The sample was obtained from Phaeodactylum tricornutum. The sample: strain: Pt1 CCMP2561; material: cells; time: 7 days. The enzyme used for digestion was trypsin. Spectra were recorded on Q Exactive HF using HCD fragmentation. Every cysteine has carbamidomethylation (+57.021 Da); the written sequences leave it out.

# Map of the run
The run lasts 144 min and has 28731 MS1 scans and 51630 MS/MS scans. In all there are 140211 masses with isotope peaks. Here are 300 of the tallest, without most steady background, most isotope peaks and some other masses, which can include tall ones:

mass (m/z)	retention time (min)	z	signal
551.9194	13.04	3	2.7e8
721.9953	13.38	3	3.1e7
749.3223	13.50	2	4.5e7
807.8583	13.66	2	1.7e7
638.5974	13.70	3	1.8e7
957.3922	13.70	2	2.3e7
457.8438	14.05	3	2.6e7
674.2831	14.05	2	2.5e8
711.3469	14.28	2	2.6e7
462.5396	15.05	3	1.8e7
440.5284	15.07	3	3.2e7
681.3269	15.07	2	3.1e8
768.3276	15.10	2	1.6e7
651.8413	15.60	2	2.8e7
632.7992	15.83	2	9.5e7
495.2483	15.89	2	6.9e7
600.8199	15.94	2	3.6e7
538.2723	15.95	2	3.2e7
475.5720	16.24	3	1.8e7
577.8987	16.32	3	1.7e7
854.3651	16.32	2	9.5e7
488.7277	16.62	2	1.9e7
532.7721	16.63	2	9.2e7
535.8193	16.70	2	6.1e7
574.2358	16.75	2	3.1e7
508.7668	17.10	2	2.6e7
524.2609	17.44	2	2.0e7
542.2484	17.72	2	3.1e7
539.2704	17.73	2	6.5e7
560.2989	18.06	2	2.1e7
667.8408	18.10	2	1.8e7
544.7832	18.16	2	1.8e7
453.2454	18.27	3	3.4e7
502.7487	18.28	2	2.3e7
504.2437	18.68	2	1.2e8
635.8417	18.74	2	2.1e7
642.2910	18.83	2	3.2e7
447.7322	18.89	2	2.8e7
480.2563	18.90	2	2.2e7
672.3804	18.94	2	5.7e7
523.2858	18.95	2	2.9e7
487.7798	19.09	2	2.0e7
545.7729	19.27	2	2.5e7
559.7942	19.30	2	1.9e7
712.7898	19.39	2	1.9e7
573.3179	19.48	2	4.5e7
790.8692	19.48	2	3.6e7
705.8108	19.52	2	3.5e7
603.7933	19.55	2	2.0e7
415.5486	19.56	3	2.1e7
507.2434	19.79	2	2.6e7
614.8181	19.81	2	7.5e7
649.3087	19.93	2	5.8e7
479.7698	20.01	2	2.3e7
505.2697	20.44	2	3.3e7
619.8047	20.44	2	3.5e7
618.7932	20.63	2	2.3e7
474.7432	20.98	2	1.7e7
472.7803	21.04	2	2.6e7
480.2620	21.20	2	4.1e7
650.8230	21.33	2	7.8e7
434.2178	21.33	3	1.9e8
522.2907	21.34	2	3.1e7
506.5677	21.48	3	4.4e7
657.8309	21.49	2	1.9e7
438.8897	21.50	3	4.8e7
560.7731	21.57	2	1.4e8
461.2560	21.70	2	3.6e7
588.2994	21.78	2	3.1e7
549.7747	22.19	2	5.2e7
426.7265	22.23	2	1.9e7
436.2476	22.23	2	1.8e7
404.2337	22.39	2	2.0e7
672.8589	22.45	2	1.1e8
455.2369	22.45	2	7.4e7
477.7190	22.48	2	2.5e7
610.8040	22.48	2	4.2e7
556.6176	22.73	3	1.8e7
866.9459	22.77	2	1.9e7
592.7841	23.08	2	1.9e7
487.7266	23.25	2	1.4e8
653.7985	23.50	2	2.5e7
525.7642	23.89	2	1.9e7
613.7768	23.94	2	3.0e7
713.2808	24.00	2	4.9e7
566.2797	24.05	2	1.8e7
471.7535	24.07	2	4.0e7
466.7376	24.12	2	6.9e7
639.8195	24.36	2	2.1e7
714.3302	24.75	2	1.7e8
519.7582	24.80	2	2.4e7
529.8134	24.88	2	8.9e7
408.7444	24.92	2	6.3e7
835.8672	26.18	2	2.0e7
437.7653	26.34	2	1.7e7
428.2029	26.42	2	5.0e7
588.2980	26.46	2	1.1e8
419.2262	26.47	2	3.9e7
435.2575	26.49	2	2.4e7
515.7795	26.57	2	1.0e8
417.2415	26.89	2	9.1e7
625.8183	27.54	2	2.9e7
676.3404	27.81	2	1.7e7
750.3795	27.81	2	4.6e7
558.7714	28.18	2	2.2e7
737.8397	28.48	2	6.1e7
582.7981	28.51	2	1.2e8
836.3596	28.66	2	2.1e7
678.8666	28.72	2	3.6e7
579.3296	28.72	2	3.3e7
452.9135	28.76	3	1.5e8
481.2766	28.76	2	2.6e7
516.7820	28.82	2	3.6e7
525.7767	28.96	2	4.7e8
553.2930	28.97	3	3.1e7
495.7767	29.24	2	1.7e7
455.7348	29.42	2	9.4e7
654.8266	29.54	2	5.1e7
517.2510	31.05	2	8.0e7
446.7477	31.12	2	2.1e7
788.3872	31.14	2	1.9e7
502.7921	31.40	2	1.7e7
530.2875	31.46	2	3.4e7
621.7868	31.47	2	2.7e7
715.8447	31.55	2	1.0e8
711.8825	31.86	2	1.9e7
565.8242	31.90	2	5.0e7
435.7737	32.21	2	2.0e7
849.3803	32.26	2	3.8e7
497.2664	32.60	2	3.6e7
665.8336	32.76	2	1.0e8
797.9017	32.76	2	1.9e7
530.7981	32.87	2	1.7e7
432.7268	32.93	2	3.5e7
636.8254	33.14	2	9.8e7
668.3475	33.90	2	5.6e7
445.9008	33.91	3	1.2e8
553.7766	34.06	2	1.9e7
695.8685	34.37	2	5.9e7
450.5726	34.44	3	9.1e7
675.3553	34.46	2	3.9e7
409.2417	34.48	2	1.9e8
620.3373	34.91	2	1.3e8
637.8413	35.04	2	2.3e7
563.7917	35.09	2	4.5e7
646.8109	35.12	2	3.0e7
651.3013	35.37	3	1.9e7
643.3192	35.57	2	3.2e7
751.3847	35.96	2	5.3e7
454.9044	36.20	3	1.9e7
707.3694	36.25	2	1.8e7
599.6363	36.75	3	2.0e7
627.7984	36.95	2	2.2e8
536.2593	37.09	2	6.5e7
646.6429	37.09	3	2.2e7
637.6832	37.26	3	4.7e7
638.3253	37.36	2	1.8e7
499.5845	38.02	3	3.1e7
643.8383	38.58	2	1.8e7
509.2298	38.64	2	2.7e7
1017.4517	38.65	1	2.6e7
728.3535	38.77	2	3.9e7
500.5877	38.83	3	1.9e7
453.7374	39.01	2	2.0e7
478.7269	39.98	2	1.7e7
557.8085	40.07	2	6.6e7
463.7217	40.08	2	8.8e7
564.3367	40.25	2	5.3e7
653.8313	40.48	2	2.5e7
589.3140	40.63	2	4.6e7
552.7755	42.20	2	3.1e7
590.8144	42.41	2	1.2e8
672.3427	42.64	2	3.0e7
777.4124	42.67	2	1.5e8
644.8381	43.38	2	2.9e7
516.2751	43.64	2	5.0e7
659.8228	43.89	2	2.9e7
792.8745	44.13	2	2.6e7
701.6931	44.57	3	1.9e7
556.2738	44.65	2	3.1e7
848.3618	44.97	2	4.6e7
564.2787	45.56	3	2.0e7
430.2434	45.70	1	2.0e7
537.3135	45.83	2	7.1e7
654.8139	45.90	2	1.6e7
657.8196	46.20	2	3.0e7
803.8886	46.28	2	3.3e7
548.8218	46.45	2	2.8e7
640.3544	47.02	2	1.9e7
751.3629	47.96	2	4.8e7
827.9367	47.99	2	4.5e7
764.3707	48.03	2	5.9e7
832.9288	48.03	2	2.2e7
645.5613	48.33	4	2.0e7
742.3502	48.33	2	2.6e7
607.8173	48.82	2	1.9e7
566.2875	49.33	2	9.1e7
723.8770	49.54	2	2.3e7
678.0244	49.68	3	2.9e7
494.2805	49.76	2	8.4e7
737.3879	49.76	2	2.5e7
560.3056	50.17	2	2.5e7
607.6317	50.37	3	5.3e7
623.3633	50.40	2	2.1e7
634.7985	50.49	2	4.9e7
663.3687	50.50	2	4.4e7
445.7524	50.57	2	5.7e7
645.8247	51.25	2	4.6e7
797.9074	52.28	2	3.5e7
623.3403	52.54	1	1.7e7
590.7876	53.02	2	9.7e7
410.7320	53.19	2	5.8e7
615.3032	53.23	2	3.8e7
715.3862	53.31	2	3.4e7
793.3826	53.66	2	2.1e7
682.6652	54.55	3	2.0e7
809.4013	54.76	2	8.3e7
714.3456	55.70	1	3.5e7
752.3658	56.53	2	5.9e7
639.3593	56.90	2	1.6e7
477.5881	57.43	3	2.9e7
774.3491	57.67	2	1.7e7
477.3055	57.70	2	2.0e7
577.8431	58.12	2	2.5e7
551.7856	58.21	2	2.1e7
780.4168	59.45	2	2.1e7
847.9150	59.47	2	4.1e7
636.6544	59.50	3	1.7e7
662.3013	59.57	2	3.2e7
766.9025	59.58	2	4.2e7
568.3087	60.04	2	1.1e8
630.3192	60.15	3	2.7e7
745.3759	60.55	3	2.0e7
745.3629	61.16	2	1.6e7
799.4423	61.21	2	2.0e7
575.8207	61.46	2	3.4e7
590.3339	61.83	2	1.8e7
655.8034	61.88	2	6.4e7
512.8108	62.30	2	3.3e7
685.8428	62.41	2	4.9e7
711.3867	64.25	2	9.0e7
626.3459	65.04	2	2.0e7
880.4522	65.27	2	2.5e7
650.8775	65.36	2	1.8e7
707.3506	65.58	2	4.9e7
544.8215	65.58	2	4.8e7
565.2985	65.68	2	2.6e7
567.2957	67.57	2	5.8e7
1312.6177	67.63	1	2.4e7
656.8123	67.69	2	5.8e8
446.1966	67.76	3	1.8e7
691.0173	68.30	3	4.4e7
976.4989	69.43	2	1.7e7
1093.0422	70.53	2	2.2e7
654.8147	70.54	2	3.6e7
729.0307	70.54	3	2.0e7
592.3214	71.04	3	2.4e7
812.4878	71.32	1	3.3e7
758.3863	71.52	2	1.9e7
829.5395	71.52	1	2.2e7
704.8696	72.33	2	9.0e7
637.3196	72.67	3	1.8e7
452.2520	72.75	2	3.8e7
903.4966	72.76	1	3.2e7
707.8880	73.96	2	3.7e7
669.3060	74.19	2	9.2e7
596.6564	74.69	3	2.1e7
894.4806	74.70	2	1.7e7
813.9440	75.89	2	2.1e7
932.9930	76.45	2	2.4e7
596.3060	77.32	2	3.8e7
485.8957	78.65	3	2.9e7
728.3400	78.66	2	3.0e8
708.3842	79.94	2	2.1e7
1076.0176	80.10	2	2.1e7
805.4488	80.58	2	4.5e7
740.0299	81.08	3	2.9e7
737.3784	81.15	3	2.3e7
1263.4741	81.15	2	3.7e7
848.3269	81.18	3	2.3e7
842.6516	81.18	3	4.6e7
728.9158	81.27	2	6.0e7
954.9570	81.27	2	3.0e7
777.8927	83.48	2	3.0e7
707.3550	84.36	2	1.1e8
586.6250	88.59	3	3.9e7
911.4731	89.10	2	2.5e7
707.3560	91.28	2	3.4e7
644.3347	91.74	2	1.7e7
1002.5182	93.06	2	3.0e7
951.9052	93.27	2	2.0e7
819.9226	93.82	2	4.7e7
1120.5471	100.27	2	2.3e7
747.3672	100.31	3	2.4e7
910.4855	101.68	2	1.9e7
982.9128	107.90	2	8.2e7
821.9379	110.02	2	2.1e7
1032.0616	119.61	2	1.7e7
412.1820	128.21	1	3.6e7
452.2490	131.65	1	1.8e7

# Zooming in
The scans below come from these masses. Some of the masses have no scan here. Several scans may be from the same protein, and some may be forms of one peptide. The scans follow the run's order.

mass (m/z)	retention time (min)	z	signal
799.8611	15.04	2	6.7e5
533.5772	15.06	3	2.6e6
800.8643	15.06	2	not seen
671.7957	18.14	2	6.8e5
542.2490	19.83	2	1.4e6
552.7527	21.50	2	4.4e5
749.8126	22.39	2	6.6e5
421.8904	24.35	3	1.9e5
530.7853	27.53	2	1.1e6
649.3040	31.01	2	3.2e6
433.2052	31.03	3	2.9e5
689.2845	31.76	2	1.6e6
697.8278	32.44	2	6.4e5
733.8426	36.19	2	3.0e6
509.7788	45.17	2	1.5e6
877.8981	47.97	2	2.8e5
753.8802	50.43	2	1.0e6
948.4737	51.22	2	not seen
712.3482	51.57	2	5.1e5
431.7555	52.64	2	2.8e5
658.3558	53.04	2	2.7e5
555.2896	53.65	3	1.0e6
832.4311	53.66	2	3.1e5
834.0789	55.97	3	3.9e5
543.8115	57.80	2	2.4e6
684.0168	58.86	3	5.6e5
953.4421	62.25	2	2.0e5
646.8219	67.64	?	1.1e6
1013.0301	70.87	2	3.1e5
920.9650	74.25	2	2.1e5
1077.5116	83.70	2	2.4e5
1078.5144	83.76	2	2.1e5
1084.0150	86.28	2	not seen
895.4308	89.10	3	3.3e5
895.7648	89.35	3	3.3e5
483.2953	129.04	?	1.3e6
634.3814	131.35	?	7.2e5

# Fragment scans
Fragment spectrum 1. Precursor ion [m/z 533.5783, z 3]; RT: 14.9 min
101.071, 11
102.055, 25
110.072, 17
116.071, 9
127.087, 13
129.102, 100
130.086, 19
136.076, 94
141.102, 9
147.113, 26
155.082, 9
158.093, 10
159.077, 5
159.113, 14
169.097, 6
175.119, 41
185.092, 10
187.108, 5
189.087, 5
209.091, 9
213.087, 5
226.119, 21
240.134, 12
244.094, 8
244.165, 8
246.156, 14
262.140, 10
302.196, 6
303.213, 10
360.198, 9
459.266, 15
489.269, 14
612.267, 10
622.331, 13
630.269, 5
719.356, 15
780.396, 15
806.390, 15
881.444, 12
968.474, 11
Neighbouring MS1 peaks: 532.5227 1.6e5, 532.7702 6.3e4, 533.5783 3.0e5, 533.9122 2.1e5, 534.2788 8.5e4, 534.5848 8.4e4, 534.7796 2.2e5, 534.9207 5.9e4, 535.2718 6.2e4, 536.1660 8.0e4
Call: EKGGEEYSTENLDK
Match confidence: good, 90%
Not ruled out: none in contention
Protein: oligopeptidase A (PHATRDRAFT_8670, B7FPG9)
Peak labels: 102.055 -> a1, 129.102 -> y1-H2O, 130.086 -> y1-NH3, 136.076 -> Y immonium, 147.113 -> y1, 240.134 -> b2-H2O, 244.094 -> int GGE, 262.140 -> y2, 489.269 -> y4, 612.267 -> b6-H2O, 630.269 -> b6, 719.356 -> y6, 806.390 -> y7
Probable co-eluting peptide: VSTGTYVANR, 2+, precursor 534.28. Ions: 175.119 -> y1, 187.108 -> b2, 360.198 -> y3, 459.266 -> y4, 622.331 -> y5, 780.396 -> y7, 881.444 -> y8

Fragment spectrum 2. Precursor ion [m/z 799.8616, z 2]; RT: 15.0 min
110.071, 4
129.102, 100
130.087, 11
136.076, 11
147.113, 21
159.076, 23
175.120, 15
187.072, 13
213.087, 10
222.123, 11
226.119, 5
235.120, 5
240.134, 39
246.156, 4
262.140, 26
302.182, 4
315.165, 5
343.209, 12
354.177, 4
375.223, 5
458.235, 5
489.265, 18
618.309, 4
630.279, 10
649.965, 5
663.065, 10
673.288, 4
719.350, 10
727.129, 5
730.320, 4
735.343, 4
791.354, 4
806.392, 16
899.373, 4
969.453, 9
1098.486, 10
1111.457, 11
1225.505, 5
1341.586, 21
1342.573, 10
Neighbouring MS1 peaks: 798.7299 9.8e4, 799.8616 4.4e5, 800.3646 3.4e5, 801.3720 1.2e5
The same neutral mass as scan 1, in a different charge state and at about the same time. Shared peaks include scan 1's b6, y1, y2, y4, y6 and y7.
Call: EKGGEEYSTENLDK
Match confidence: firm, 99%
Not ruled out: none in contention
Protein: oligopeptidase A (PHATRDRAFT_8670, B7FPG9)
Peak labels: 129.102 -> y1-H2O, 130.087 -> y1-NH3, 136.076 -> Y immonium, 147.113 -> y1, 159.076 -> int GE-CO, 187.072 -> int GE, 240.134 -> b2-H2O, 262.140 -> y2, 315.165 -> b3, 354.177 -> b4-H2O, 375.223 -> y3, 489.265 -> y4, 618.309 -> y5, 630.279 -> b6, 719.350 -> y6, 735.343 -> y13++, 791.354 -> precursor-NH3++, 806.392 -> y7, 969.453 -> y8, 1098.486 -> y9, 1341.586 -> y12

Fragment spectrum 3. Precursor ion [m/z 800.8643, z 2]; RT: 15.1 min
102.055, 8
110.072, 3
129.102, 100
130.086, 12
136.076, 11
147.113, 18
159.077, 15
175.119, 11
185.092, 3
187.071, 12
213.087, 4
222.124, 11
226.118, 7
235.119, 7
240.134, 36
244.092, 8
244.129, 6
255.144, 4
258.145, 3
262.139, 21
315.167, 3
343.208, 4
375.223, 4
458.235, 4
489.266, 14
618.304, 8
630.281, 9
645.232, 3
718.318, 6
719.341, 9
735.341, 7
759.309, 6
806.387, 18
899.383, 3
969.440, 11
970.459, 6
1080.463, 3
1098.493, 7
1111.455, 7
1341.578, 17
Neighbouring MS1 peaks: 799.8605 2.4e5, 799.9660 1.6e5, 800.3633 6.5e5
Call: EKGGEEYSTENLDK at M+2
Match confidence: firm, 99%
Not ruled out: none in contention
Protein: oligopeptidase A (PHATRDRAFT_8670, B7FPG9)
Peak labels: 102.055 -> a1, 129.102 -> y1-H2O, 130.086 -> y1-NH3, 136.076 -> Y immonium, 147.113 -> y1, 159.077 -> int GE-CO, 187.071 -> int GE, 240.134 -> b2-H2O, 244.092 -> int EN, 244.129 -> y2-H2O, 258.145 -> b2, 262.139 -> y2, 315.167 -> b3, 375.223 -> y3, 489.266 -> y4, 618.304 -> y5, 735.341 -> y13++, 806.387 -> y7, 1098.493 -> y9, 1341.578 -> y12

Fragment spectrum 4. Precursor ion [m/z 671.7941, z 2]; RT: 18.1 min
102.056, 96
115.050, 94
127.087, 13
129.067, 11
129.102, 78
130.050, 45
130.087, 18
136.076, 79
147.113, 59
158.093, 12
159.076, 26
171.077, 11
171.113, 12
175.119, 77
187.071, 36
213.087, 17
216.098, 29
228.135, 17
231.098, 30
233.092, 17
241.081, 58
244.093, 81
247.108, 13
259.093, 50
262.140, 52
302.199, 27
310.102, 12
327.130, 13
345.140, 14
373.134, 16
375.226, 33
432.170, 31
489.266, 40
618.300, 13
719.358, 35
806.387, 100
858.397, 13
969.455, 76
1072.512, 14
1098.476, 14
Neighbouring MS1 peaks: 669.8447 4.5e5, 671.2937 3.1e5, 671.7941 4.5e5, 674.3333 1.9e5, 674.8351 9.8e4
Call: GGEEYSTENLDK at M+1
Match confidence: firm, 99%
Not ruled out: none in contention
Protein: oligopeptidase A (PHATRDRAFT_8670, B7FPG9)
Peak labels: 102.056 -> E immonium, 115.050 -> b2, 129.102 -> y1-H2O, 130.087 -> y1-NH3, 136.076 -> Y immonium, 147.113 -> y1, 159.076 -> int GE-CO, 187.071 -> int GE, 213.087 -> int TE-H2O, 216.098 -> a3, 228.135 -> int NL, 231.098 -> int TE, 241.081 -> int EE-H2O, 244.093 -> b3, 259.093 -> int EE, 262.140 -> y2, 345.140 -> a4, 373.134 -> b4, 375.226 -> y3, 432.170 -> int STEN, 489.266 -> y4, 618.300 -> y5, 719.358 -> y6, 806.387 -> y7, 969.455 -> y8

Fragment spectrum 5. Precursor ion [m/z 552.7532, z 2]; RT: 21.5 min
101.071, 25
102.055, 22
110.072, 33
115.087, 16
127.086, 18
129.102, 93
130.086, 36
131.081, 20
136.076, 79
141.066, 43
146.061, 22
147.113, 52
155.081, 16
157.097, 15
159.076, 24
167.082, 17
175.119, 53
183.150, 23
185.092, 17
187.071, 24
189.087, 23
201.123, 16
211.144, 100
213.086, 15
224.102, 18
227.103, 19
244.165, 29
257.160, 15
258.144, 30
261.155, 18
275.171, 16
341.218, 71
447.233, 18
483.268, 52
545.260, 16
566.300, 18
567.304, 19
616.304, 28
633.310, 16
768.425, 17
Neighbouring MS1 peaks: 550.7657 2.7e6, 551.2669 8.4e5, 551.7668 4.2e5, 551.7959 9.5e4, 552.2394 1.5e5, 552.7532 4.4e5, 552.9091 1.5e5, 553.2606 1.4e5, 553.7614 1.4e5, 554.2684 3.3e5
Call: ADGDAEVWNK
Match confidence: fair, 65%
Not ruled out: none in contention
Protein: oligopeptidase A (PHATRDRAFT_8670, B7FPG9), if the peptide is right
Peak labels: 102.055 -> E immonium, 129.102 -> y1-H2O, 130.086 -> y1-NH3, 147.113 -> y1, 159.076 -> a2, 187.071 -> b2, 261.155 -> y2, 447.233 -> y3

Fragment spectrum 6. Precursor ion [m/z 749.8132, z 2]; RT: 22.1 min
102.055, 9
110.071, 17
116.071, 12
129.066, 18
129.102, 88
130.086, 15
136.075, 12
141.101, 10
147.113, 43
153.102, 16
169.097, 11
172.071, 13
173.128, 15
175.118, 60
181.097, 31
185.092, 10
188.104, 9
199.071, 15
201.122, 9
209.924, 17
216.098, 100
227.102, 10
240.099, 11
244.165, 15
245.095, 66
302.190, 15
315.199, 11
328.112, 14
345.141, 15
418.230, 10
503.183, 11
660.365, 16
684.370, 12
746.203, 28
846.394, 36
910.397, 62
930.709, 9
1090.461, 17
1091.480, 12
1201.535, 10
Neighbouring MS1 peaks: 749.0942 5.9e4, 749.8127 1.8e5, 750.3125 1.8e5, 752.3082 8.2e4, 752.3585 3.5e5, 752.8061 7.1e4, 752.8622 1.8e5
Call: TNEPM[Oxidation]PEEM[Oxidation]FNK
Match confidence: good, 90%
Not ruled out: none in contention
Protein: oligopeptidase A (PHATRDRAFT_8670, B7FPG9)
Peak labels: 102.055 -> E immonium, 129.102 -> y1-H2O, 130.086 -> y1-NH3, 147.113 -> y1, 188.104 -> a2, 199.071 -> b2-NH3, 216.098 -> b2, 328.112 -> b3-NH3, 345.141 -> b3, 503.183 -> int M[Oxidation]PEE, 846.394 -> y7-CH4SO, 910.397 -> y7

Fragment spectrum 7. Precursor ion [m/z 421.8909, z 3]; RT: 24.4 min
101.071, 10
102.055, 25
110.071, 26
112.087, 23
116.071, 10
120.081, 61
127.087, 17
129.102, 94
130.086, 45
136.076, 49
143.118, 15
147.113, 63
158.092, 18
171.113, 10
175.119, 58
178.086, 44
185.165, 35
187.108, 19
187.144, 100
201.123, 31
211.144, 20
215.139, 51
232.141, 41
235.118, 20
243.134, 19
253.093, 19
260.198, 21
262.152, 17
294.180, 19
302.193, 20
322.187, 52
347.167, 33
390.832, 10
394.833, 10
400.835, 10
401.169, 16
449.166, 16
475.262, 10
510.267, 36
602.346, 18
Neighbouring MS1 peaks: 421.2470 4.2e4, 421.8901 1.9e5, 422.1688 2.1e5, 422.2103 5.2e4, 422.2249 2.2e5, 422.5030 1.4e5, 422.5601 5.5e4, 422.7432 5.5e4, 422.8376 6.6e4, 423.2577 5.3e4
Call: TLIVPDDPHEK
Match confidence: fair, 65%
Not ruled out: none in contention
Protein: Farnesoic acid O-methyl transferase domain-containing protein (PTTT1_LOCUS7579, A0A8J9SWZ0), if the peptide is right
Peak labels: 102.055 -> E immonium, 110.071 -> H immonium, 129.102 -> y1-H2O, 130.086 -> y1-NH3, 147.113 -> y1, 187.144 -> a2, 215.139 -> b2, 510.267 -> y4

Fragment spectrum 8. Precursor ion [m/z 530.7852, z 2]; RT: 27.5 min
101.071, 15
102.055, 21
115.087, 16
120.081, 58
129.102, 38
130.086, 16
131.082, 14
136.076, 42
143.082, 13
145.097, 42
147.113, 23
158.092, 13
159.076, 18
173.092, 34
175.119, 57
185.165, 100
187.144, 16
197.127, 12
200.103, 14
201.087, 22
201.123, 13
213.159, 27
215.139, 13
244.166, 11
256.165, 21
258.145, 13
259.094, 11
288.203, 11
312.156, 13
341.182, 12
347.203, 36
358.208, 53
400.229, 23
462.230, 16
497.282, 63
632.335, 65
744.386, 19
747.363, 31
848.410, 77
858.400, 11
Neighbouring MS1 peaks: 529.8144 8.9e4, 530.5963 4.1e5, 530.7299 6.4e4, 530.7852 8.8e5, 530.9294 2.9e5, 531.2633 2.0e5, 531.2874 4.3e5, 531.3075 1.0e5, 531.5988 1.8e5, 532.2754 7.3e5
Call: VLTDGLDTAR
Match confidence: firm, 99%
Not ruled out: none in contention
Protein: Uncharacterized protein (PHATRDRAFT_22666, B7G853)
Peak labels: 158.092 -> y1-NH3, 175.119 -> y1, 185.165 -> a2, 213.159 -> b2, 347.203 -> y3, 462.230 -> y4, 632.335 -> y6, 747.363 -> y7, 848.410 -> y8

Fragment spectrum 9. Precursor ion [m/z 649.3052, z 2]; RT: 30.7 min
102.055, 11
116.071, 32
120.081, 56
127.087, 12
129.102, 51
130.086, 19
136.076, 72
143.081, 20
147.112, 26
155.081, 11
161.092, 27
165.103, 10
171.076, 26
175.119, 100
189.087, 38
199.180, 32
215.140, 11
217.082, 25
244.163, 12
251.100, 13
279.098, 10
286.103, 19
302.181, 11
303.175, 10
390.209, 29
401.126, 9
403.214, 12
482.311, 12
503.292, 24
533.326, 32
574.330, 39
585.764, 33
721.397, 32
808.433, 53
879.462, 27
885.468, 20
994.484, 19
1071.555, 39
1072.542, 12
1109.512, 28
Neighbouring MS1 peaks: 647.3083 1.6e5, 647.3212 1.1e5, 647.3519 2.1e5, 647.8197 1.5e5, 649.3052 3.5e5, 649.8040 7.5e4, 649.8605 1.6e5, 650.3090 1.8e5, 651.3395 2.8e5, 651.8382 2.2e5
Call: STDDASFALSQR
Match confidence: firm, 99%
Not ruled out: none in contention
Protein: oligopeptidase A (PHATRDRAFT_8670, B7FPG9)
Peak labels: 120.081 -> F immonium, 161.092 -> a2, 171.076 -> b2-H2O, 175.119 -> y1, 189.087 -> b2, 217.082 -> int TD, 286.103 -> b3-H2O, 303.175 -> y2, 390.209 -> y3, 401.126 -> b4-H2O, 503.292 -> y4, 574.330 -> y5, 721.397 -> y6, 808.433 -> y7, 879.462 -> y8, 994.484 -> y9, 1109.512 -> y10

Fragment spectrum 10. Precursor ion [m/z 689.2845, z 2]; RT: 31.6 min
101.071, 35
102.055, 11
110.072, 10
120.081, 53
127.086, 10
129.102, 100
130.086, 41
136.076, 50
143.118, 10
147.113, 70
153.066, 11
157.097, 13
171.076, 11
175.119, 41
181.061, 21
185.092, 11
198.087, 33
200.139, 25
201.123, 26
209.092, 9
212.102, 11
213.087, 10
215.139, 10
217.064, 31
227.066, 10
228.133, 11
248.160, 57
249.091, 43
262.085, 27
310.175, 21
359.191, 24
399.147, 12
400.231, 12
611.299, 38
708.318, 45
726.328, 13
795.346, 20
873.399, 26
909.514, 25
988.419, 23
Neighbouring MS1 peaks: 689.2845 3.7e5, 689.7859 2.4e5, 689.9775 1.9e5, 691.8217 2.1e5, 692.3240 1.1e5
Call: M[Oxidation]NQDFDSFETK
Match confidence: firm, 99%
Not ruled out: none in contention
Protein: oligopeptidase A (PHATRDRAFT_8670, B7FPG9)
Peak labels: 101.071 -> Q immonium, 102.055 -> E immonium, 120.081 -> F immonium, 129.102 -> y1-H2O, 130.086 -> y1-NH3, 147.113 -> y1, 198.087 -> b2-CH4SO, 248.160 -> y2, 262.085 -> b2, 359.191 -> y3-H2O, 611.299 -> y5, 708.318 -> y6-H2O, 726.328 -> y6, 873.399 -> y7, 988.419 -> y8

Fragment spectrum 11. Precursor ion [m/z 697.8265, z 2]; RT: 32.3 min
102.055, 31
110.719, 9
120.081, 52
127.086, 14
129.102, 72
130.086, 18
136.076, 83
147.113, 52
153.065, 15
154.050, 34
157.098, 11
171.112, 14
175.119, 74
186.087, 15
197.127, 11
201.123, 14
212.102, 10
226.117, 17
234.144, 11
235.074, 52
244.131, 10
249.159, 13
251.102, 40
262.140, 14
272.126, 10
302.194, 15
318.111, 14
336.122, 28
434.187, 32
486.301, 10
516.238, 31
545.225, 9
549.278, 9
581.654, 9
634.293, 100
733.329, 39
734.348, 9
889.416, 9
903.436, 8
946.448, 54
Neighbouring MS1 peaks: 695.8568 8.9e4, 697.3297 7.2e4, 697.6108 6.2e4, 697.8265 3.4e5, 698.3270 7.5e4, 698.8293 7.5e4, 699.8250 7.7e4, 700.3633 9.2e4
Call: SM[Oxidation]TLGGVGLEGDDK
Match confidence: firm, 99%
Not ruled out: none in contention
Protein: oligopeptidase A (PHATRDRAFT_8670, B7FPG9)
Peak labels: 102.055 -> E immonium, 129.102 -> y1-H2O, 130.086 -> y1-NH3, 147.113 -> y1, 235.074 -> b2, 244.131 -> y2-H2O, 262.140 -> y2, 318.111 -> b3-H2O, 336.122 -> b3, 434.187 -> y4, 545.225 -> y5-H2O, 733.329 -> y7, 889.416 -> y9, 946.448 -> y10

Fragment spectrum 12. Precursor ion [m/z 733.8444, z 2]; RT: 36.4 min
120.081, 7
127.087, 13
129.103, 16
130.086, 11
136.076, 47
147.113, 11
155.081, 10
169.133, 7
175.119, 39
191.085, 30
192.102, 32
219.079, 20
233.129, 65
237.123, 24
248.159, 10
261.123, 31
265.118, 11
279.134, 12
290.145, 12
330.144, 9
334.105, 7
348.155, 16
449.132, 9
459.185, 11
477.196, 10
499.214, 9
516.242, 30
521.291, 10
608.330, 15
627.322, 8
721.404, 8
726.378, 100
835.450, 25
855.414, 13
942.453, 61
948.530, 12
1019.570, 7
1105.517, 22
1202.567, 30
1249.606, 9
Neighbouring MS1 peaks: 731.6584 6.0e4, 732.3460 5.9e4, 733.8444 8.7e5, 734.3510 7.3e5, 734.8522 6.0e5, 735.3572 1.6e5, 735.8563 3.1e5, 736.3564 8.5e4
Call: YTPYSEPLPEDR
Match confidence: firm, 99%
Not ruled out: none in contention
Protein: oligopeptidase A (PHATRDRAFT_8670, B7FPG9)
Peak labels: 136.076 -> Y immonium, 175.119 -> y1, 233.129 -> int PY-CO, 237.123 -> a2, 261.123 -> int PY, 265.118 -> b2, 290.145 -> y2, 330.144 -> int PYS-H2O, 348.155 -> int PYS, 477.196 -> int PYSE, 499.214 -> y4-NH3, 516.242 -> y4, 726.378 -> y6, 855.414 -> y7, 942.453 -> y8, 1105.517 -> y9, 1202.567 -> y10

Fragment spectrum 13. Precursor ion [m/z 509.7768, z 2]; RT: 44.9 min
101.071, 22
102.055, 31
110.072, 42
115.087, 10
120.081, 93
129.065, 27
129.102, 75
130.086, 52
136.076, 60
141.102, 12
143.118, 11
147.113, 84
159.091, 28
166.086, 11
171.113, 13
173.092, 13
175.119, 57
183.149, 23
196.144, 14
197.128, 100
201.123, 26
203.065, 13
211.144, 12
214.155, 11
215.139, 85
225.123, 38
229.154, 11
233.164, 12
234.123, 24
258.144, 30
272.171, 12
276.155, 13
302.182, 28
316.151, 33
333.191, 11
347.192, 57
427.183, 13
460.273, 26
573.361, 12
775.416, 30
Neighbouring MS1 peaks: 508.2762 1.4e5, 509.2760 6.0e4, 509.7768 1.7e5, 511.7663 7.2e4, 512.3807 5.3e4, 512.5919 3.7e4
Call: ELSDLIAEK at M+1
Match confidence: firm, 99%
Not ruled out: none in contention
Protein: oligopeptidase A (PHATRDRAFT_8670, B7FPG9)
Peak labels: 102.055 -> a1, 129.102 -> y1-H2O, 130.086 -> y1-NH3, 147.113 -> y1, 215.139 -> a2, 225.123 -> b2-H2O, 258.144 -> y2-H2O, 276.155 -> y2, 316.151 -> int LSD, 347.192 -> y3, 427.183 -> b4-H2O, 460.273 -> y4, 573.361 -> y5, 775.416 -> y7

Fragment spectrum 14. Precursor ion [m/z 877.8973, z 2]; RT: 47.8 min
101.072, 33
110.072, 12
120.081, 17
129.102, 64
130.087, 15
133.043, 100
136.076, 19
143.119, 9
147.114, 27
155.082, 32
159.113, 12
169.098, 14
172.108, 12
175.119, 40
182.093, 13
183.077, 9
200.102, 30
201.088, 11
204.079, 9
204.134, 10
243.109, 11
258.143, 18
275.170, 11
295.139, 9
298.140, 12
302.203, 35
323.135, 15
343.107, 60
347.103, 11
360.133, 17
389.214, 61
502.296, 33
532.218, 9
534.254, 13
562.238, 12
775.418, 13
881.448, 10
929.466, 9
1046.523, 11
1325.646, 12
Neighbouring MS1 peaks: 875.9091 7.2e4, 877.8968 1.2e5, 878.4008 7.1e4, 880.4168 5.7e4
Call: QACADGETFCIINQK
Match confidence: firm, 99%
Not ruled out: none in contention
Protein: Uncharacterized protein (PHATRDRAFT_22666, B7G853)
Peak labels: 101.072 -> a1, 120.081 -> F immonium, 129.102 -> y1-H2O, 130.087 -> y1-NH3, 133.043 -> C(cam) immonium, 147.114 -> y1, 172.108 -> a2, 182.093 -> b2-H2O, 183.077 -> b2-NH3, 200.102 -> b2, 243.109 -> int NQ, 258.143 -> y2-NH3, 275.170 -> y2, 343.107 -> b3-NH3, 347.103 -> int CAD, 360.133 -> b3, 389.214 -> y3, 502.296 -> y4, 775.418 -> y6

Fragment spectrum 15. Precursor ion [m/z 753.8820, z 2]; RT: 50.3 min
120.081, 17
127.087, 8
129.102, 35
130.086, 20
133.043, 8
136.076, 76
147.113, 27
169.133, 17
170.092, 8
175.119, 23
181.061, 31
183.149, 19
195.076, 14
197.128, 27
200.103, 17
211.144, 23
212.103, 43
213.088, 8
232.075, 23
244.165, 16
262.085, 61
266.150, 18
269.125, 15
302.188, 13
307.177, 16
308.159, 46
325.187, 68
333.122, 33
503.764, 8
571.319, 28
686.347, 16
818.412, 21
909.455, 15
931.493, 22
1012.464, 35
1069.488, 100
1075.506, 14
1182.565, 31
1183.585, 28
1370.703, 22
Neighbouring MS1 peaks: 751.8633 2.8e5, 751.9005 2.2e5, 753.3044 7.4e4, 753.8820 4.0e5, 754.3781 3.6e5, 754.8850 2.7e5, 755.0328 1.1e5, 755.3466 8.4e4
Call: NPLIGPNDDELGPR
Match confidence: firm, 99%
Not ruled out: none in contention
Protein: purine-nucleoside phosphorylase (PTTT1_LOCUS35657, A0A8J9SDN3)
Peak labels: 175.119 -> y1, 195.076 -> b2-NH3, 212.103 -> b2, 269.125 -> int GPN, 307.177 -> b3-H2O, 308.159 -> b3-NH3, 325.187 -> b3, 571.319 -> y5, 686.347 -> y6, 1012.464 -> y9, 1069.488 -> y10, 1182.565 -> y11

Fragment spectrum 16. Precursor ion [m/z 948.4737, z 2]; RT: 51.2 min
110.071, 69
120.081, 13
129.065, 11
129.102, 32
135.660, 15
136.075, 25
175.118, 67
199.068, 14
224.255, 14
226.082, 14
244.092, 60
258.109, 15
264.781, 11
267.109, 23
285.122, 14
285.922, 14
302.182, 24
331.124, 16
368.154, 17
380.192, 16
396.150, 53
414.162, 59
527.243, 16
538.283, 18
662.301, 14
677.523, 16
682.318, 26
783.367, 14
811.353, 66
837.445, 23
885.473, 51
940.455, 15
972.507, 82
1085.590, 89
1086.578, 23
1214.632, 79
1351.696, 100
Call: [Acetyl]-SNSTLHEISPNAEIVSR
Match confidence: firm, 99%
Not ruled out: none in contention
Protein: Uncharacterized protein (PHATRDRAFT_22666, B7G853)
Peak labels: 110.071 -> H immonium, 175.118 -> y1, 226.082 -> b2-H2O, 244.092 -> b2, 267.109 -> int HE, 331.124 -> b3, 380.192 -> int LHE, 414.162 -> b4-H2O, 527.243 -> b5-H2O, 682.318 -> b6, 811.353 -> b7, 885.473 -> y8, 972.507 -> y9, 1085.590 -> y10, 1214.632 -> y11, 1351.696 -> y12

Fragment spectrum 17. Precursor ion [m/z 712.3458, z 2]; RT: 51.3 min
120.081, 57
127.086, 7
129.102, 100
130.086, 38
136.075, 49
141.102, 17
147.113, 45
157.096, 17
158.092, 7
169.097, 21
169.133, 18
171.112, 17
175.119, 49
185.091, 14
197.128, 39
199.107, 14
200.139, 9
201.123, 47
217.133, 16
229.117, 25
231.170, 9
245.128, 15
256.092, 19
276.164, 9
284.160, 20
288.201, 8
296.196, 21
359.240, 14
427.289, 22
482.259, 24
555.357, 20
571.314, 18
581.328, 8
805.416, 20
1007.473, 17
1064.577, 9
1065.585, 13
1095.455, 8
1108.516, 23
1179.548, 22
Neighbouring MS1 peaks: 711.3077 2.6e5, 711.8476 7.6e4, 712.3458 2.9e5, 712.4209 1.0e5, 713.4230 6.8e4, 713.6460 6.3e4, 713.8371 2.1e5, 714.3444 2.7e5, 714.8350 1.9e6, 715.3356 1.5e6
Call: FPATSDAYPDALR
Match confidence: firm, 99%
Not ruled out: none in contention
Protein: purine-nucleoside phosphorylase (PTTT1_LOCUS35657, A0A8J9SDN3)
Peak labels: 120.081 -> F immonium, 136.075 -> Y immonium, 158.092 -> y1-NH3, 175.119 -> y1, 217.133 -> a2, 245.128 -> b2, 288.201 -> y2, 359.240 -> y3, 571.314 -> y5, 805.416 -> y7, 1007.473 -> y9, 1108.516 -> y10, 1179.548 -> y11

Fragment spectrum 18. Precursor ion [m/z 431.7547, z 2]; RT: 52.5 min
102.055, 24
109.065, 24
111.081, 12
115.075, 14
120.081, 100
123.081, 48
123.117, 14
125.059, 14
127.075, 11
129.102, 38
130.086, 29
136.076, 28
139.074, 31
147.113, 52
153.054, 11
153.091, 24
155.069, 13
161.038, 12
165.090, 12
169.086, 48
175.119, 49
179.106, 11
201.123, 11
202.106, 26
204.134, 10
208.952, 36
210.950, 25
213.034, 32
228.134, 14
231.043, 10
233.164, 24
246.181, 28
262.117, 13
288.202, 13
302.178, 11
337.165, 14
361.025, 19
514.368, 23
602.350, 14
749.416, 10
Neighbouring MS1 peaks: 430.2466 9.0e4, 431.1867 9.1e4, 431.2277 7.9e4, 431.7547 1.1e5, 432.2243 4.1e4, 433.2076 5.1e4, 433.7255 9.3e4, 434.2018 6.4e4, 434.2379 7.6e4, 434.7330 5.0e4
Call: IFNIEVK
Match confidence: good, 95%
Not ruled out: none in contention
Protein: oligopeptidase A (PHATRDRAFT_8670, B7FPG9)
Peak labels: 102.055 -> E immonium, 120.081 -> F immonium, 129.102 -> y1-H2O, 130.086 -> y1-NH3, 147.113 -> y1, 233.164 -> a2, 246.181 -> y2, 602.350 -> y5, 749.416 -> y6

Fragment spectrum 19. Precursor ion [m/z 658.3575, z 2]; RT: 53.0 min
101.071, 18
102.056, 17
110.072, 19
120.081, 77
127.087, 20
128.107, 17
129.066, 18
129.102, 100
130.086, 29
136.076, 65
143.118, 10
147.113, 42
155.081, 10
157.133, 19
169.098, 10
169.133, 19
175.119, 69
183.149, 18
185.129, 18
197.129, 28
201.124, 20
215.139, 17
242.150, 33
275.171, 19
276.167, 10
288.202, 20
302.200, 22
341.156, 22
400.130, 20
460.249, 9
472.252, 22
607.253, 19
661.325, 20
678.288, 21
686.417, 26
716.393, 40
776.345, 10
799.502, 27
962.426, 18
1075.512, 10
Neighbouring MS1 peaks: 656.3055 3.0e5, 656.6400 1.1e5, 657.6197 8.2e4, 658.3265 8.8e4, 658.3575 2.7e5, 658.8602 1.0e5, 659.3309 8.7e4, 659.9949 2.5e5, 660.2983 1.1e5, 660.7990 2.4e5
Call: ECQVLILSPTR
Match confidence: firm, 99%
Not ruled out: none in contention
Protein: RNA helicase (PHATR_41785, B5Y4V9)
Peak labels: 101.071 -> Q immonium, 102.056 -> a1, 175.119 -> y1, 276.167 -> y2, 400.130 -> b3-H2O, 460.249 -> y4, 686.417 -> y6, 799.502 -> y7

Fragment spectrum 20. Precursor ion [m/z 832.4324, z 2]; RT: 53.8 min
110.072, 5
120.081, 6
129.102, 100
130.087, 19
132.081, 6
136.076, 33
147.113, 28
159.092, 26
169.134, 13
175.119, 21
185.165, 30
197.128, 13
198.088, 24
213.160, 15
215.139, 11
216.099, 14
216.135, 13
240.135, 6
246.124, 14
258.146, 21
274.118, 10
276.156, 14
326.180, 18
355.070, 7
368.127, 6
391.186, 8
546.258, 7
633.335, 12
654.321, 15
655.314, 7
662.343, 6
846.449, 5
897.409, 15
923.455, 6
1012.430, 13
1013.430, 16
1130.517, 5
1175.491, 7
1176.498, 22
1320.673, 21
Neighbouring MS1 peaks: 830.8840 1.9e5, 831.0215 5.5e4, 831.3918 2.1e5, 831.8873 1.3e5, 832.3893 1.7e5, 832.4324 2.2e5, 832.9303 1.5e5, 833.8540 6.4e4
Call: QSKPVYDALSAIDEK
Match confidence: firm, 99%
Not ruled out: none in contention
Protein: oligopeptidase A (PHATRDRAFT_8670, B7FPG9)
Peak labels: 129.102 -> y1-H2O, 130.087 -> y1-NH3, 136.076 -> Y immonium, 147.113 -> y1, 198.088 -> b2-H2O, 216.099 -> b2, 258.146 -> y2-H2O, 276.156 -> y2, 326.180 -> b3-H2O, 391.186 -> y3, 546.258 -> int PVYDA, 662.343 -> y6, 846.449 -> y8, 1320.673 -> y12

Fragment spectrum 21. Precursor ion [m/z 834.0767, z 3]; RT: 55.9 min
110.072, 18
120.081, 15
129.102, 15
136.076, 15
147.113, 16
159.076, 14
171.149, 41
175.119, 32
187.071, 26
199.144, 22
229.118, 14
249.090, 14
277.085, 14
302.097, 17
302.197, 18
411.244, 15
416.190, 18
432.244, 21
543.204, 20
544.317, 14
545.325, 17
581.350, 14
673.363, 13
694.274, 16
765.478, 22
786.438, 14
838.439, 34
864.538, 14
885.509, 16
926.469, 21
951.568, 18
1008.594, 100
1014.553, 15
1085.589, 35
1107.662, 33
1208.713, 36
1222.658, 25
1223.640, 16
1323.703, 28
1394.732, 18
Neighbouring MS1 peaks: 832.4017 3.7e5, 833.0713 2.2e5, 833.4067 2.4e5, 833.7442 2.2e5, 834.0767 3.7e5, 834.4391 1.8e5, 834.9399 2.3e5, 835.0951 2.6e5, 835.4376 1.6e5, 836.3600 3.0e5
Call: VVM[Oxidation]EGDEGATVATHAEVLEAVQAR at M+2
Match confidence: firm, 99%
Not ruled out: none in contention
Protein: purine-nucleoside phosphorylase (PTTT1_LOCUS35657, A0A8J9SDN3)
Peak labels: 110.072 -> H immonium, 171.149 -> a2, 175.119 -> y1, 199.144 -> b2, 302.097 -> int EGD, 544.317 -> y5, 545.325 -> y5 isotope, 673.363 -> y6, 786.438 -> y7, 885.509 -> y8, 926.469 -> y18++, 1014.553 -> y9, 1085.589 -> y10, 1222.658 -> y11, 1323.703 -> y12, 1394.732 -> y13

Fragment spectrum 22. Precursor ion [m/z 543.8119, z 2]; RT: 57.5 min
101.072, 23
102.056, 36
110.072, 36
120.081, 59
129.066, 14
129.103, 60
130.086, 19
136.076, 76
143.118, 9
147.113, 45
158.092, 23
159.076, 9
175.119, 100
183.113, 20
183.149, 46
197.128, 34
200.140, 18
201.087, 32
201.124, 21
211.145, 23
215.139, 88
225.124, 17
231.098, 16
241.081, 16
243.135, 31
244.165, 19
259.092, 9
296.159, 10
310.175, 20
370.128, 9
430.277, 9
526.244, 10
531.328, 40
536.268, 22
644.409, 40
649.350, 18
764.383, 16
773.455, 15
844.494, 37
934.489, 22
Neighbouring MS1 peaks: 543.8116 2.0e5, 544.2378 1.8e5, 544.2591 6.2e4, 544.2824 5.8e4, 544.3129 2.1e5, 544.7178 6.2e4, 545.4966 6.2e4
Call: ELAEITALAR
Match confidence: firm, 99%
Not ruled out: none in contention
Protein: oligopeptidase A (PHATRDRAFT_8670, B7FPG9)
Peak labels: 102.056 -> a1, 158.092 -> y1-NH3, 175.119 -> y1, 215.139 -> a2, 225.124 -> b2-H2O, 243.135 -> b2, 296.159 -> b3-H2O, 430.277 -> y4, 531.328 -> y5, 644.409 -> y6, 773.455 -> y7, 844.494 -> y8

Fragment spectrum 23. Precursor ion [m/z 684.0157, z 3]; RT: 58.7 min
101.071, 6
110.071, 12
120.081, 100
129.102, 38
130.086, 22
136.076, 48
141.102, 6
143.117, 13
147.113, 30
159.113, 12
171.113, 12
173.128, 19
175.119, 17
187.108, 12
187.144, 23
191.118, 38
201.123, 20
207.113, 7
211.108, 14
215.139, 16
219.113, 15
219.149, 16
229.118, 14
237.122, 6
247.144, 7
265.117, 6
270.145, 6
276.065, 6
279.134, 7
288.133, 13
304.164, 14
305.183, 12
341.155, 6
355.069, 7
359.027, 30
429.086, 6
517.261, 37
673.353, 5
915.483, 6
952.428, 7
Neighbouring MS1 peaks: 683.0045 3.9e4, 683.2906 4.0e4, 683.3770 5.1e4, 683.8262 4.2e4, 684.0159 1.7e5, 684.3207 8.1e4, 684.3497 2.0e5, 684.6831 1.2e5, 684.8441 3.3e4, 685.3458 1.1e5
Call: AFSVTIEDGSKLEGVPDSAK
Match confidence: good, 90%
Not ruled out: none in contention
Protein: oligopeptidase A (PHATRDRAFT_8670, B7FPG9)
Peak labels: 120.081 -> F immonium, 129.102 -> y1-H2O, 130.086 -> y1-NH3, 147.113 -> y1, 159.113 -> int SV-CO, 187.108 -> int SV, 187.144 -> int TI-CO, 191.118 -> a2, 201.123 -> y2-NH3, 215.139 -> int TI, 219.113 -> b2, 288.133 -> b3-H2O, 305.183 -> y3, 517.261 -> y5, 673.353 -> y7, 915.483 -> y9

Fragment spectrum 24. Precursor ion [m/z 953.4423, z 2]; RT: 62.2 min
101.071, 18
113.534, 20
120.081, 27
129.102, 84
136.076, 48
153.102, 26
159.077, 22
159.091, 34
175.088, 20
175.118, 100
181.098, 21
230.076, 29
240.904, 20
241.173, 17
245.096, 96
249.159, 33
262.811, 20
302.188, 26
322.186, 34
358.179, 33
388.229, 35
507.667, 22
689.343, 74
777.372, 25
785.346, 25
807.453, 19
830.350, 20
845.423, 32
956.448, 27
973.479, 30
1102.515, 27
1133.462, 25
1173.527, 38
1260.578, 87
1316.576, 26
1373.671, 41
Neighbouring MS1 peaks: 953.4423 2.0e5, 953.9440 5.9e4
Call: TGEPM[Oxidation]LSAEQGVWDNVR at M+1
Match confidence: firm, 99%
Not ruled out: none in contention
Protein: Uncharacterized protein (PHATRDRAFT_22666, B7G853)
Peak labels: 101.071 -> Q immonium, 159.077 -> b2, 159.091 -> W immonium, 175.118 -> y1, 230.076 -> int DN, 245.096 -> int PM[Oxidation], 358.179 -> int PM[Oxidation]L, 388.229 -> y3, 689.343 -> y5, 785.346 -> b8-H2O, 845.423 -> y7, 956.448 -> y8-NH3, 973.479 -> y8, 1102.515 -> y9, 1260.578 -> y11, 1373.671 -> y12

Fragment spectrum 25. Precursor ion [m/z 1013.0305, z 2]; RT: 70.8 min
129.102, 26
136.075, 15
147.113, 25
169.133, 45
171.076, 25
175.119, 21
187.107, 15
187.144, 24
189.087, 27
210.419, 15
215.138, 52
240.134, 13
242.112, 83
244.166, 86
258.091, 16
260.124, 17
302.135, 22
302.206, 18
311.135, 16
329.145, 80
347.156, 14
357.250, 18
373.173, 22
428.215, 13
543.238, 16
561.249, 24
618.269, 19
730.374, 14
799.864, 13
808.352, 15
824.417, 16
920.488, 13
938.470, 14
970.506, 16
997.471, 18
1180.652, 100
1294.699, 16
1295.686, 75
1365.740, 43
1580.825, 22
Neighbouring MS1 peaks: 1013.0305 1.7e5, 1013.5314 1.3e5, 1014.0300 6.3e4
Call: STASVDVANPLLQQEDLPK
Match confidence: firm, 99%
Not ruled out: none in contention
Protein: oligopeptidase A (PHATRDRAFT_8670, B7FPG9)
Peak labels: 129.102 -> y1-H2O, 147.113 -> y1, 171.076 -> b2-H2O, 187.107 -> int SV, 189.087 -> b2, 242.112 -> b3-H2O, 244.166 -> y2, 260.124 -> b3, 302.135 -> int SVD, 329.145 -> b4-H2O, 347.156 -> b4, 357.250 -> y3, 373.173 -> int ASVD, 428.215 -> b5-H2O, 543.238 -> b6-H2O, 561.249 -> b6, 1180.652 -> y10, 1294.699 -> y11, 1365.740 -> y12

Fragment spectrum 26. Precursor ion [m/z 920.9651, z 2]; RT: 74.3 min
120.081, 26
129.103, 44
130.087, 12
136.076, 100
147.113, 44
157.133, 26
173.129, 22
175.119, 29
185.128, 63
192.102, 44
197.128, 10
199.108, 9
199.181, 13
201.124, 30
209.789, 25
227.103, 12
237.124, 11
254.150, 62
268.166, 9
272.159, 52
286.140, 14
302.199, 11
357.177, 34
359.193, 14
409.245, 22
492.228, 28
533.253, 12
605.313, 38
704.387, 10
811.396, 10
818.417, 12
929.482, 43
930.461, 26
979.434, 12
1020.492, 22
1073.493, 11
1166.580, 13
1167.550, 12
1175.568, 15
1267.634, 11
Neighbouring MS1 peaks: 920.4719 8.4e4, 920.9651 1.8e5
Call: LASLSTTFSN[Deamidated]NVLDETK
Match confidence: fair, 80%
Not ruled out: LASLSTTFSNN[Deamidated]VLDETK - speculative, 15%
These differ only in where the modification sits.
Protein: oligopeptidase A (PHATRDRAFT_8670, B7FPG9)
Peak labels, taking the likeliest candidate: 120.081 -> F immonium, 129.103 -> y1-H2O, 130.087 -> y1-NH3, 147.113 -> y1, 157.133 -> a2, 173.129 -> int SL-CO, 185.128 -> b2, 201.124 -> int SL, 254.150 -> b3-H2O, 272.159 -> b3, 359.193 -> y3-H2O, 492.228 -> y4, 605.313 -> y5, 704.387 -> y6, 818.417 -> y7, 1020.492 -> y9, 1167.550 -> y10

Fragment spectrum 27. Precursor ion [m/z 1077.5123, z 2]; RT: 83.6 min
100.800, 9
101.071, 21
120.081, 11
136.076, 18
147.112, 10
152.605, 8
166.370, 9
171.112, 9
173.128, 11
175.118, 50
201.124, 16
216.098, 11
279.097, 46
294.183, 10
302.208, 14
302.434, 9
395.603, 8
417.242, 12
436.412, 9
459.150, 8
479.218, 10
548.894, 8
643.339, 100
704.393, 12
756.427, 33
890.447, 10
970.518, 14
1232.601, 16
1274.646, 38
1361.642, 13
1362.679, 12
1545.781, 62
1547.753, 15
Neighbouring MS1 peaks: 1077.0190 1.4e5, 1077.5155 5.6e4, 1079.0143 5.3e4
Call: LTQASGSM[Oxidation]EFDDVLPELER at M+1
Match confidence: good, 90%
Not ruled out: none in contention
Protein: a variant or close relative of oligopeptidase A (PHATRDRAFT_8670, B7FPG9)
Peak labels: 101.071 -> Q immonium, 120.081 -> F immonium, 175.118 -> y1, 216.098 -> int ASG, 417.242 -> y3, 643.339 -> y5, 756.427 -> y6, 970.518 -> y8, 1232.601 -> y10, 1361.642 -> y11

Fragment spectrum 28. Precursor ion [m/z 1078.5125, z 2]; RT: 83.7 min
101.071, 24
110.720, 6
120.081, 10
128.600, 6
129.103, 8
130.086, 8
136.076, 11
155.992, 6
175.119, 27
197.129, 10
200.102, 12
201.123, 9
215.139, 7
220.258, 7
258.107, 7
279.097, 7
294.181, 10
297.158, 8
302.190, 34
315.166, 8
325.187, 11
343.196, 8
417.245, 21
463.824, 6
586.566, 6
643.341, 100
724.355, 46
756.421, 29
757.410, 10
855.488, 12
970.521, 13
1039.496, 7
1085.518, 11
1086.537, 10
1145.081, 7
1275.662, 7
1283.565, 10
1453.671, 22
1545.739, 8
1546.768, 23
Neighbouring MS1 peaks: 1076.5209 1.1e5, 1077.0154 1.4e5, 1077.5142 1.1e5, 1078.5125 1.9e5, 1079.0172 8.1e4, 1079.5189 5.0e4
Call: LTQASGSM[Oxidation]EFDDVLPELER at M+3
Match confidence: good, 90%
Not ruled out: none in contention
Protein: a variant or close relative of oligopeptidase A (PHATRDRAFT_8670, B7FPG9)
Peak labels: 101.071 -> Q immonium, 120.081 -> F immonium, 175.119 -> y1, 197.129 -> b2-H2O, 200.102 -> int QA, 215.139 -> b2, 325.187 -> b3-H2O, 343.196 -> b3, 417.245 -> y3, 643.341 -> y5, 756.421 -> y6, 855.488 -> y7, 970.521 -> y8

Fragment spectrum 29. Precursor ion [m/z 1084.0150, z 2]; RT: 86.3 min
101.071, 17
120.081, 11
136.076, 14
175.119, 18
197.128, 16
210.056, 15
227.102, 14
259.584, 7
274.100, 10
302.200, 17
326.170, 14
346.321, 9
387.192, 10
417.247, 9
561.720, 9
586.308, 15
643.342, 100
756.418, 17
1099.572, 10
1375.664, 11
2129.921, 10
Call: LTQASGSM[Oxidation]EFEDVLPELER
Match confidence: good, 90%
Not ruled out: none in contention
Protein: oligopeptidase A (PHATRDRAFT_8670, B7FPG9)
Peak labels: 101.071 -> Q immonium, 120.081 -> F immonium, 175.119 -> y1, 197.128 -> b2-H2O, 227.102 -> int PE, 326.170 -> b3-NH3, 417.247 -> y3, 643.342 -> y5, 756.418 -> y6, 1099.572 -> y9, 1375.664 -> y11

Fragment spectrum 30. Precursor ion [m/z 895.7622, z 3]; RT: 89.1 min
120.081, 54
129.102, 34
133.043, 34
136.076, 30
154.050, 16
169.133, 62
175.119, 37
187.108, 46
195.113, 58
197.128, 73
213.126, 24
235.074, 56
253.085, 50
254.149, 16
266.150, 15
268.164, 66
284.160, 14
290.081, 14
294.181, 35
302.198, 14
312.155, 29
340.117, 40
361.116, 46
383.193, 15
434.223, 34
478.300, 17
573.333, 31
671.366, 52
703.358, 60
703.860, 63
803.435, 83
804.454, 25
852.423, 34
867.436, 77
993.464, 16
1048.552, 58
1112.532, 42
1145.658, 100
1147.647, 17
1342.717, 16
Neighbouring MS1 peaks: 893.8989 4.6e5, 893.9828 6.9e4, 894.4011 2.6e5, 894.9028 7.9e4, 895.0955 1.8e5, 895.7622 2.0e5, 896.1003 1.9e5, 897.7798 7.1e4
Call: DVPVAYLTCN[Deamidated]GSPPVGSTPSLM[Oxidation]TFR at M+2
Match confidence: tentative, 60%
Not ruled out: none in contention
Protein: oligopeptidase A (PHATRDRAFT_8670, B7FPG9), if the peptide is right
Peak labels: 120.081 -> F immonium, 133.043 -> C(cam) immonium, 136.076 -> Y immonium, 175.119 -> y1, 187.108 -> a2, 254.149 -> int PVG, 268.164 -> int PVA, 284.160 -> a3, 294.181 -> int PPV, 312.155 -> b3, 434.223 -> y7++, 703.358 -> y13++, 703.860 -> y13++ isotope, 803.435 -> y7-CH4SO, 867.436 -> y7, 1112.532 -> y10

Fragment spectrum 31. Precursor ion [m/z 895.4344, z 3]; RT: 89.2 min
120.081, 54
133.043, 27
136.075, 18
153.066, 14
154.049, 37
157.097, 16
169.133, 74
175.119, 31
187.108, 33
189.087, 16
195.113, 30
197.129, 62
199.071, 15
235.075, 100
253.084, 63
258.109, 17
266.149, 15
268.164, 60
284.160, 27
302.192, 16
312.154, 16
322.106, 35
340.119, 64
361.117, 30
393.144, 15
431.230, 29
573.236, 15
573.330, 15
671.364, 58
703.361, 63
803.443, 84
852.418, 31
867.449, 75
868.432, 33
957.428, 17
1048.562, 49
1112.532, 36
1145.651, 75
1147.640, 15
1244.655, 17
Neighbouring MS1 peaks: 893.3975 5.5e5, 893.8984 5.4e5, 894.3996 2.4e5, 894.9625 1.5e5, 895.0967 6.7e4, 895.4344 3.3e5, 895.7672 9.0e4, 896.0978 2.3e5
Call: DVPVAYLTCNGSPPVGSTPSLM[Oxidation]TFR at M+2
Match confidence: speculative, 35%
Not ruled out: DVPVAYLTCN[Deamidated]GSPPVGSTPSLM[Oxidation]TFR at M+1 - speculative, 25%
A deamidated peptide is hard to tell from a heavier isotope of the unmodified one.
Protein: oligopeptidase A (PHATRDRAFT_8670, B7FPG9), if the peptide is right
Peak labels, taking the likeliest candidate: 120.081 -> F immonium, 133.043 -> C(cam) immonium, 136.075 -> Y immonium, 175.119 -> y1, 187.108 -> a2, 268.164 -> int PVA, 284.160 -> a3, 312.154 -> b3, 431.230 -> int PVAY, 671.364 -> y13-CH4SO++, 703.361 -> y13++, 803.443 -> y7-CH4SO, 867.449 -> y7, 1112.532 -> y10, 1244.655 -> y12-CH4SO

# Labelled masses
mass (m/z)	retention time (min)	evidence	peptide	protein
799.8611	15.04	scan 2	EKGGEEYSTENLDK	oligopeptidase A (B7FPG9)
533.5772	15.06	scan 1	EKGGEEYSTENLDK	oligopeptidase A (B7FPG9)
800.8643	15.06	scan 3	EKGGEEYSTENLDK at M+2	oligopeptidase A (B7FPG9)
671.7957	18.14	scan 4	GGEEYSTENLDK at M+1	oligopeptidase A (B7FPG9)
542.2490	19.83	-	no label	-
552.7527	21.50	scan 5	ADGDAEVWNK (uncertain)	oligopeptidase A (B7FPG9), if the peptide is right
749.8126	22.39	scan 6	TNEPM[Oxidation]PEEM[Oxidation]FNK	oligopeptidase A (B7FPG9)
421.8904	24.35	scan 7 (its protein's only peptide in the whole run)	TLIVPDDPHEK (uncertain)	Farnesoic acid O-methyl transferase domain-containing protein (A0A8J9SWZ0), if the peptide is right (rests on one peptide)
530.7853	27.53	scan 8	VLTDGLDTAR	Uncharacterized protein (B7G853)
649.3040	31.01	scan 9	STDDASFALSQR	oligopeptidase A (B7FPG9)
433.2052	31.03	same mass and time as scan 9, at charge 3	STDDASFALSQR	oligopeptidase A (B7FPG9)
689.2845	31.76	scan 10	M[Oxidation]NQDFDSFETK	oligopeptidase A (B7FPG9)
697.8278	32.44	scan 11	SM[Oxidation]TLGGVGLEGDDK	oligopeptidase A (B7FPG9)
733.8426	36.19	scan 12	YTPYSEPLPEDR	oligopeptidase A (B7FPG9)
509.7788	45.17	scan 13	ELSDLIAEK at M+1	oligopeptidase A (B7FPG9)
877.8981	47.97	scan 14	QACADGETFCIINQK	Uncharacterized protein (B7G853)
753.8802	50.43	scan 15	NPLIGPNDDELGPR	purine-nucleoside phosphorylase (A0A8J9SDN3)
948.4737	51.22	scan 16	[Acetyl]-SNSTLHEISPNAEIVSR	Uncharacterized protein (B7G853)
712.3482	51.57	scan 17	FPATSDAYPDALR	purine-nucleoside phosphorylase (A0A8J9SDN3)
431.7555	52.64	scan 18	IFNIEVK	oligopeptidase A (B7FPG9)
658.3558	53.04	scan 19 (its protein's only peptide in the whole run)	ECQVLILSPTR	RNA helicase (B5Y4V9) (rests on one peptide)
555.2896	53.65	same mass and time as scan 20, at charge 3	QSKPVYDALSAIDEK	oligopeptidase A (B7FPG9)
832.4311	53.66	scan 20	QSKPVYDALSAIDEK	oligopeptidase A (B7FPG9)
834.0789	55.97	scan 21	VVM[Oxidation]EGDEGATVATHAEVLEAVQAR at M+2	purine-nucleoside phosphorylase (A0A8J9SDN3)
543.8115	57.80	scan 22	ELAEITALAR	oligopeptidase A (B7FPG9)
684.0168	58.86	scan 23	AFSVTIEDGSKLEGVPDSAK	oligopeptidase A (B7FPG9)
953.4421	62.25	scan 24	TGEPM[Oxidation]LSAEQGVWDNVR at M+1	Uncharacterized protein (B7G853)
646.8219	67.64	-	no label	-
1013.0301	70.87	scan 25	STASVDVANPLLQQEDLPK	oligopeptidase A (B7FPG9)
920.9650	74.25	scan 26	LASLSTTFSN[Deamidated]NVLDETK (site uncertain)	oligopeptidase A (B7FPG9)
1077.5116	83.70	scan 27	LTQASGSM[Oxidation]EFDDVLPELER at M+1	a variant or close relative of oligopeptidase A (B7FPG9)
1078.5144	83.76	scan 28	LTQASGSM[Oxidation]EFDDVLPELER at M+3	a variant or close relative of oligopeptidase A (B7FPG9)
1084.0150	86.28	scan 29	LTQASGSM[Oxidation]EFEDVLPELER	oligopeptidase A (B7FPG9)
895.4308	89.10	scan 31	DVPVAYLTCNGSPPVGSTPSLM[Oxidation]TFR at M+2 (only a guess)	oligopeptidase A (B7FPG9), if the peptide is right
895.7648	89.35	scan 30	DVPVAYLTCN[Deamidated]GSPPVGSTPSLM[Oxidation]TFR at M+2 (uncertain)	oligopeptidase A (B7FPG9), if the peptide is right
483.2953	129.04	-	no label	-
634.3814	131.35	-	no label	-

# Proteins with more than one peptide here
- Scans 1, 2, 3, 4, 6, 9, 10, 11, 12, 13, 18, 20, 22, 23, 25, 26, 27, 28 and 29: 16 peptides of oligopeptidase A (PHATRDRAFT_8670, B7FPG9) or of its close relatives. Scans 5, 30 and 31 may belong here too.
- Scans 8, 14, 16 and 24: 4 peptides of Uncharacterized protein (PHATRDRAFT_22666, B7G853). These scans cover residues 2-18, 121-130, 286-300 and 489-505 of its 546 residues.
- Scans 15, 17 and 21: 3 peptides of purine-nucleoside phosphorylase (PTTT1_LOCUS35657, A0A8J9SDN3). These scans cover residues 123-149 and 224-247 of its 262 residues.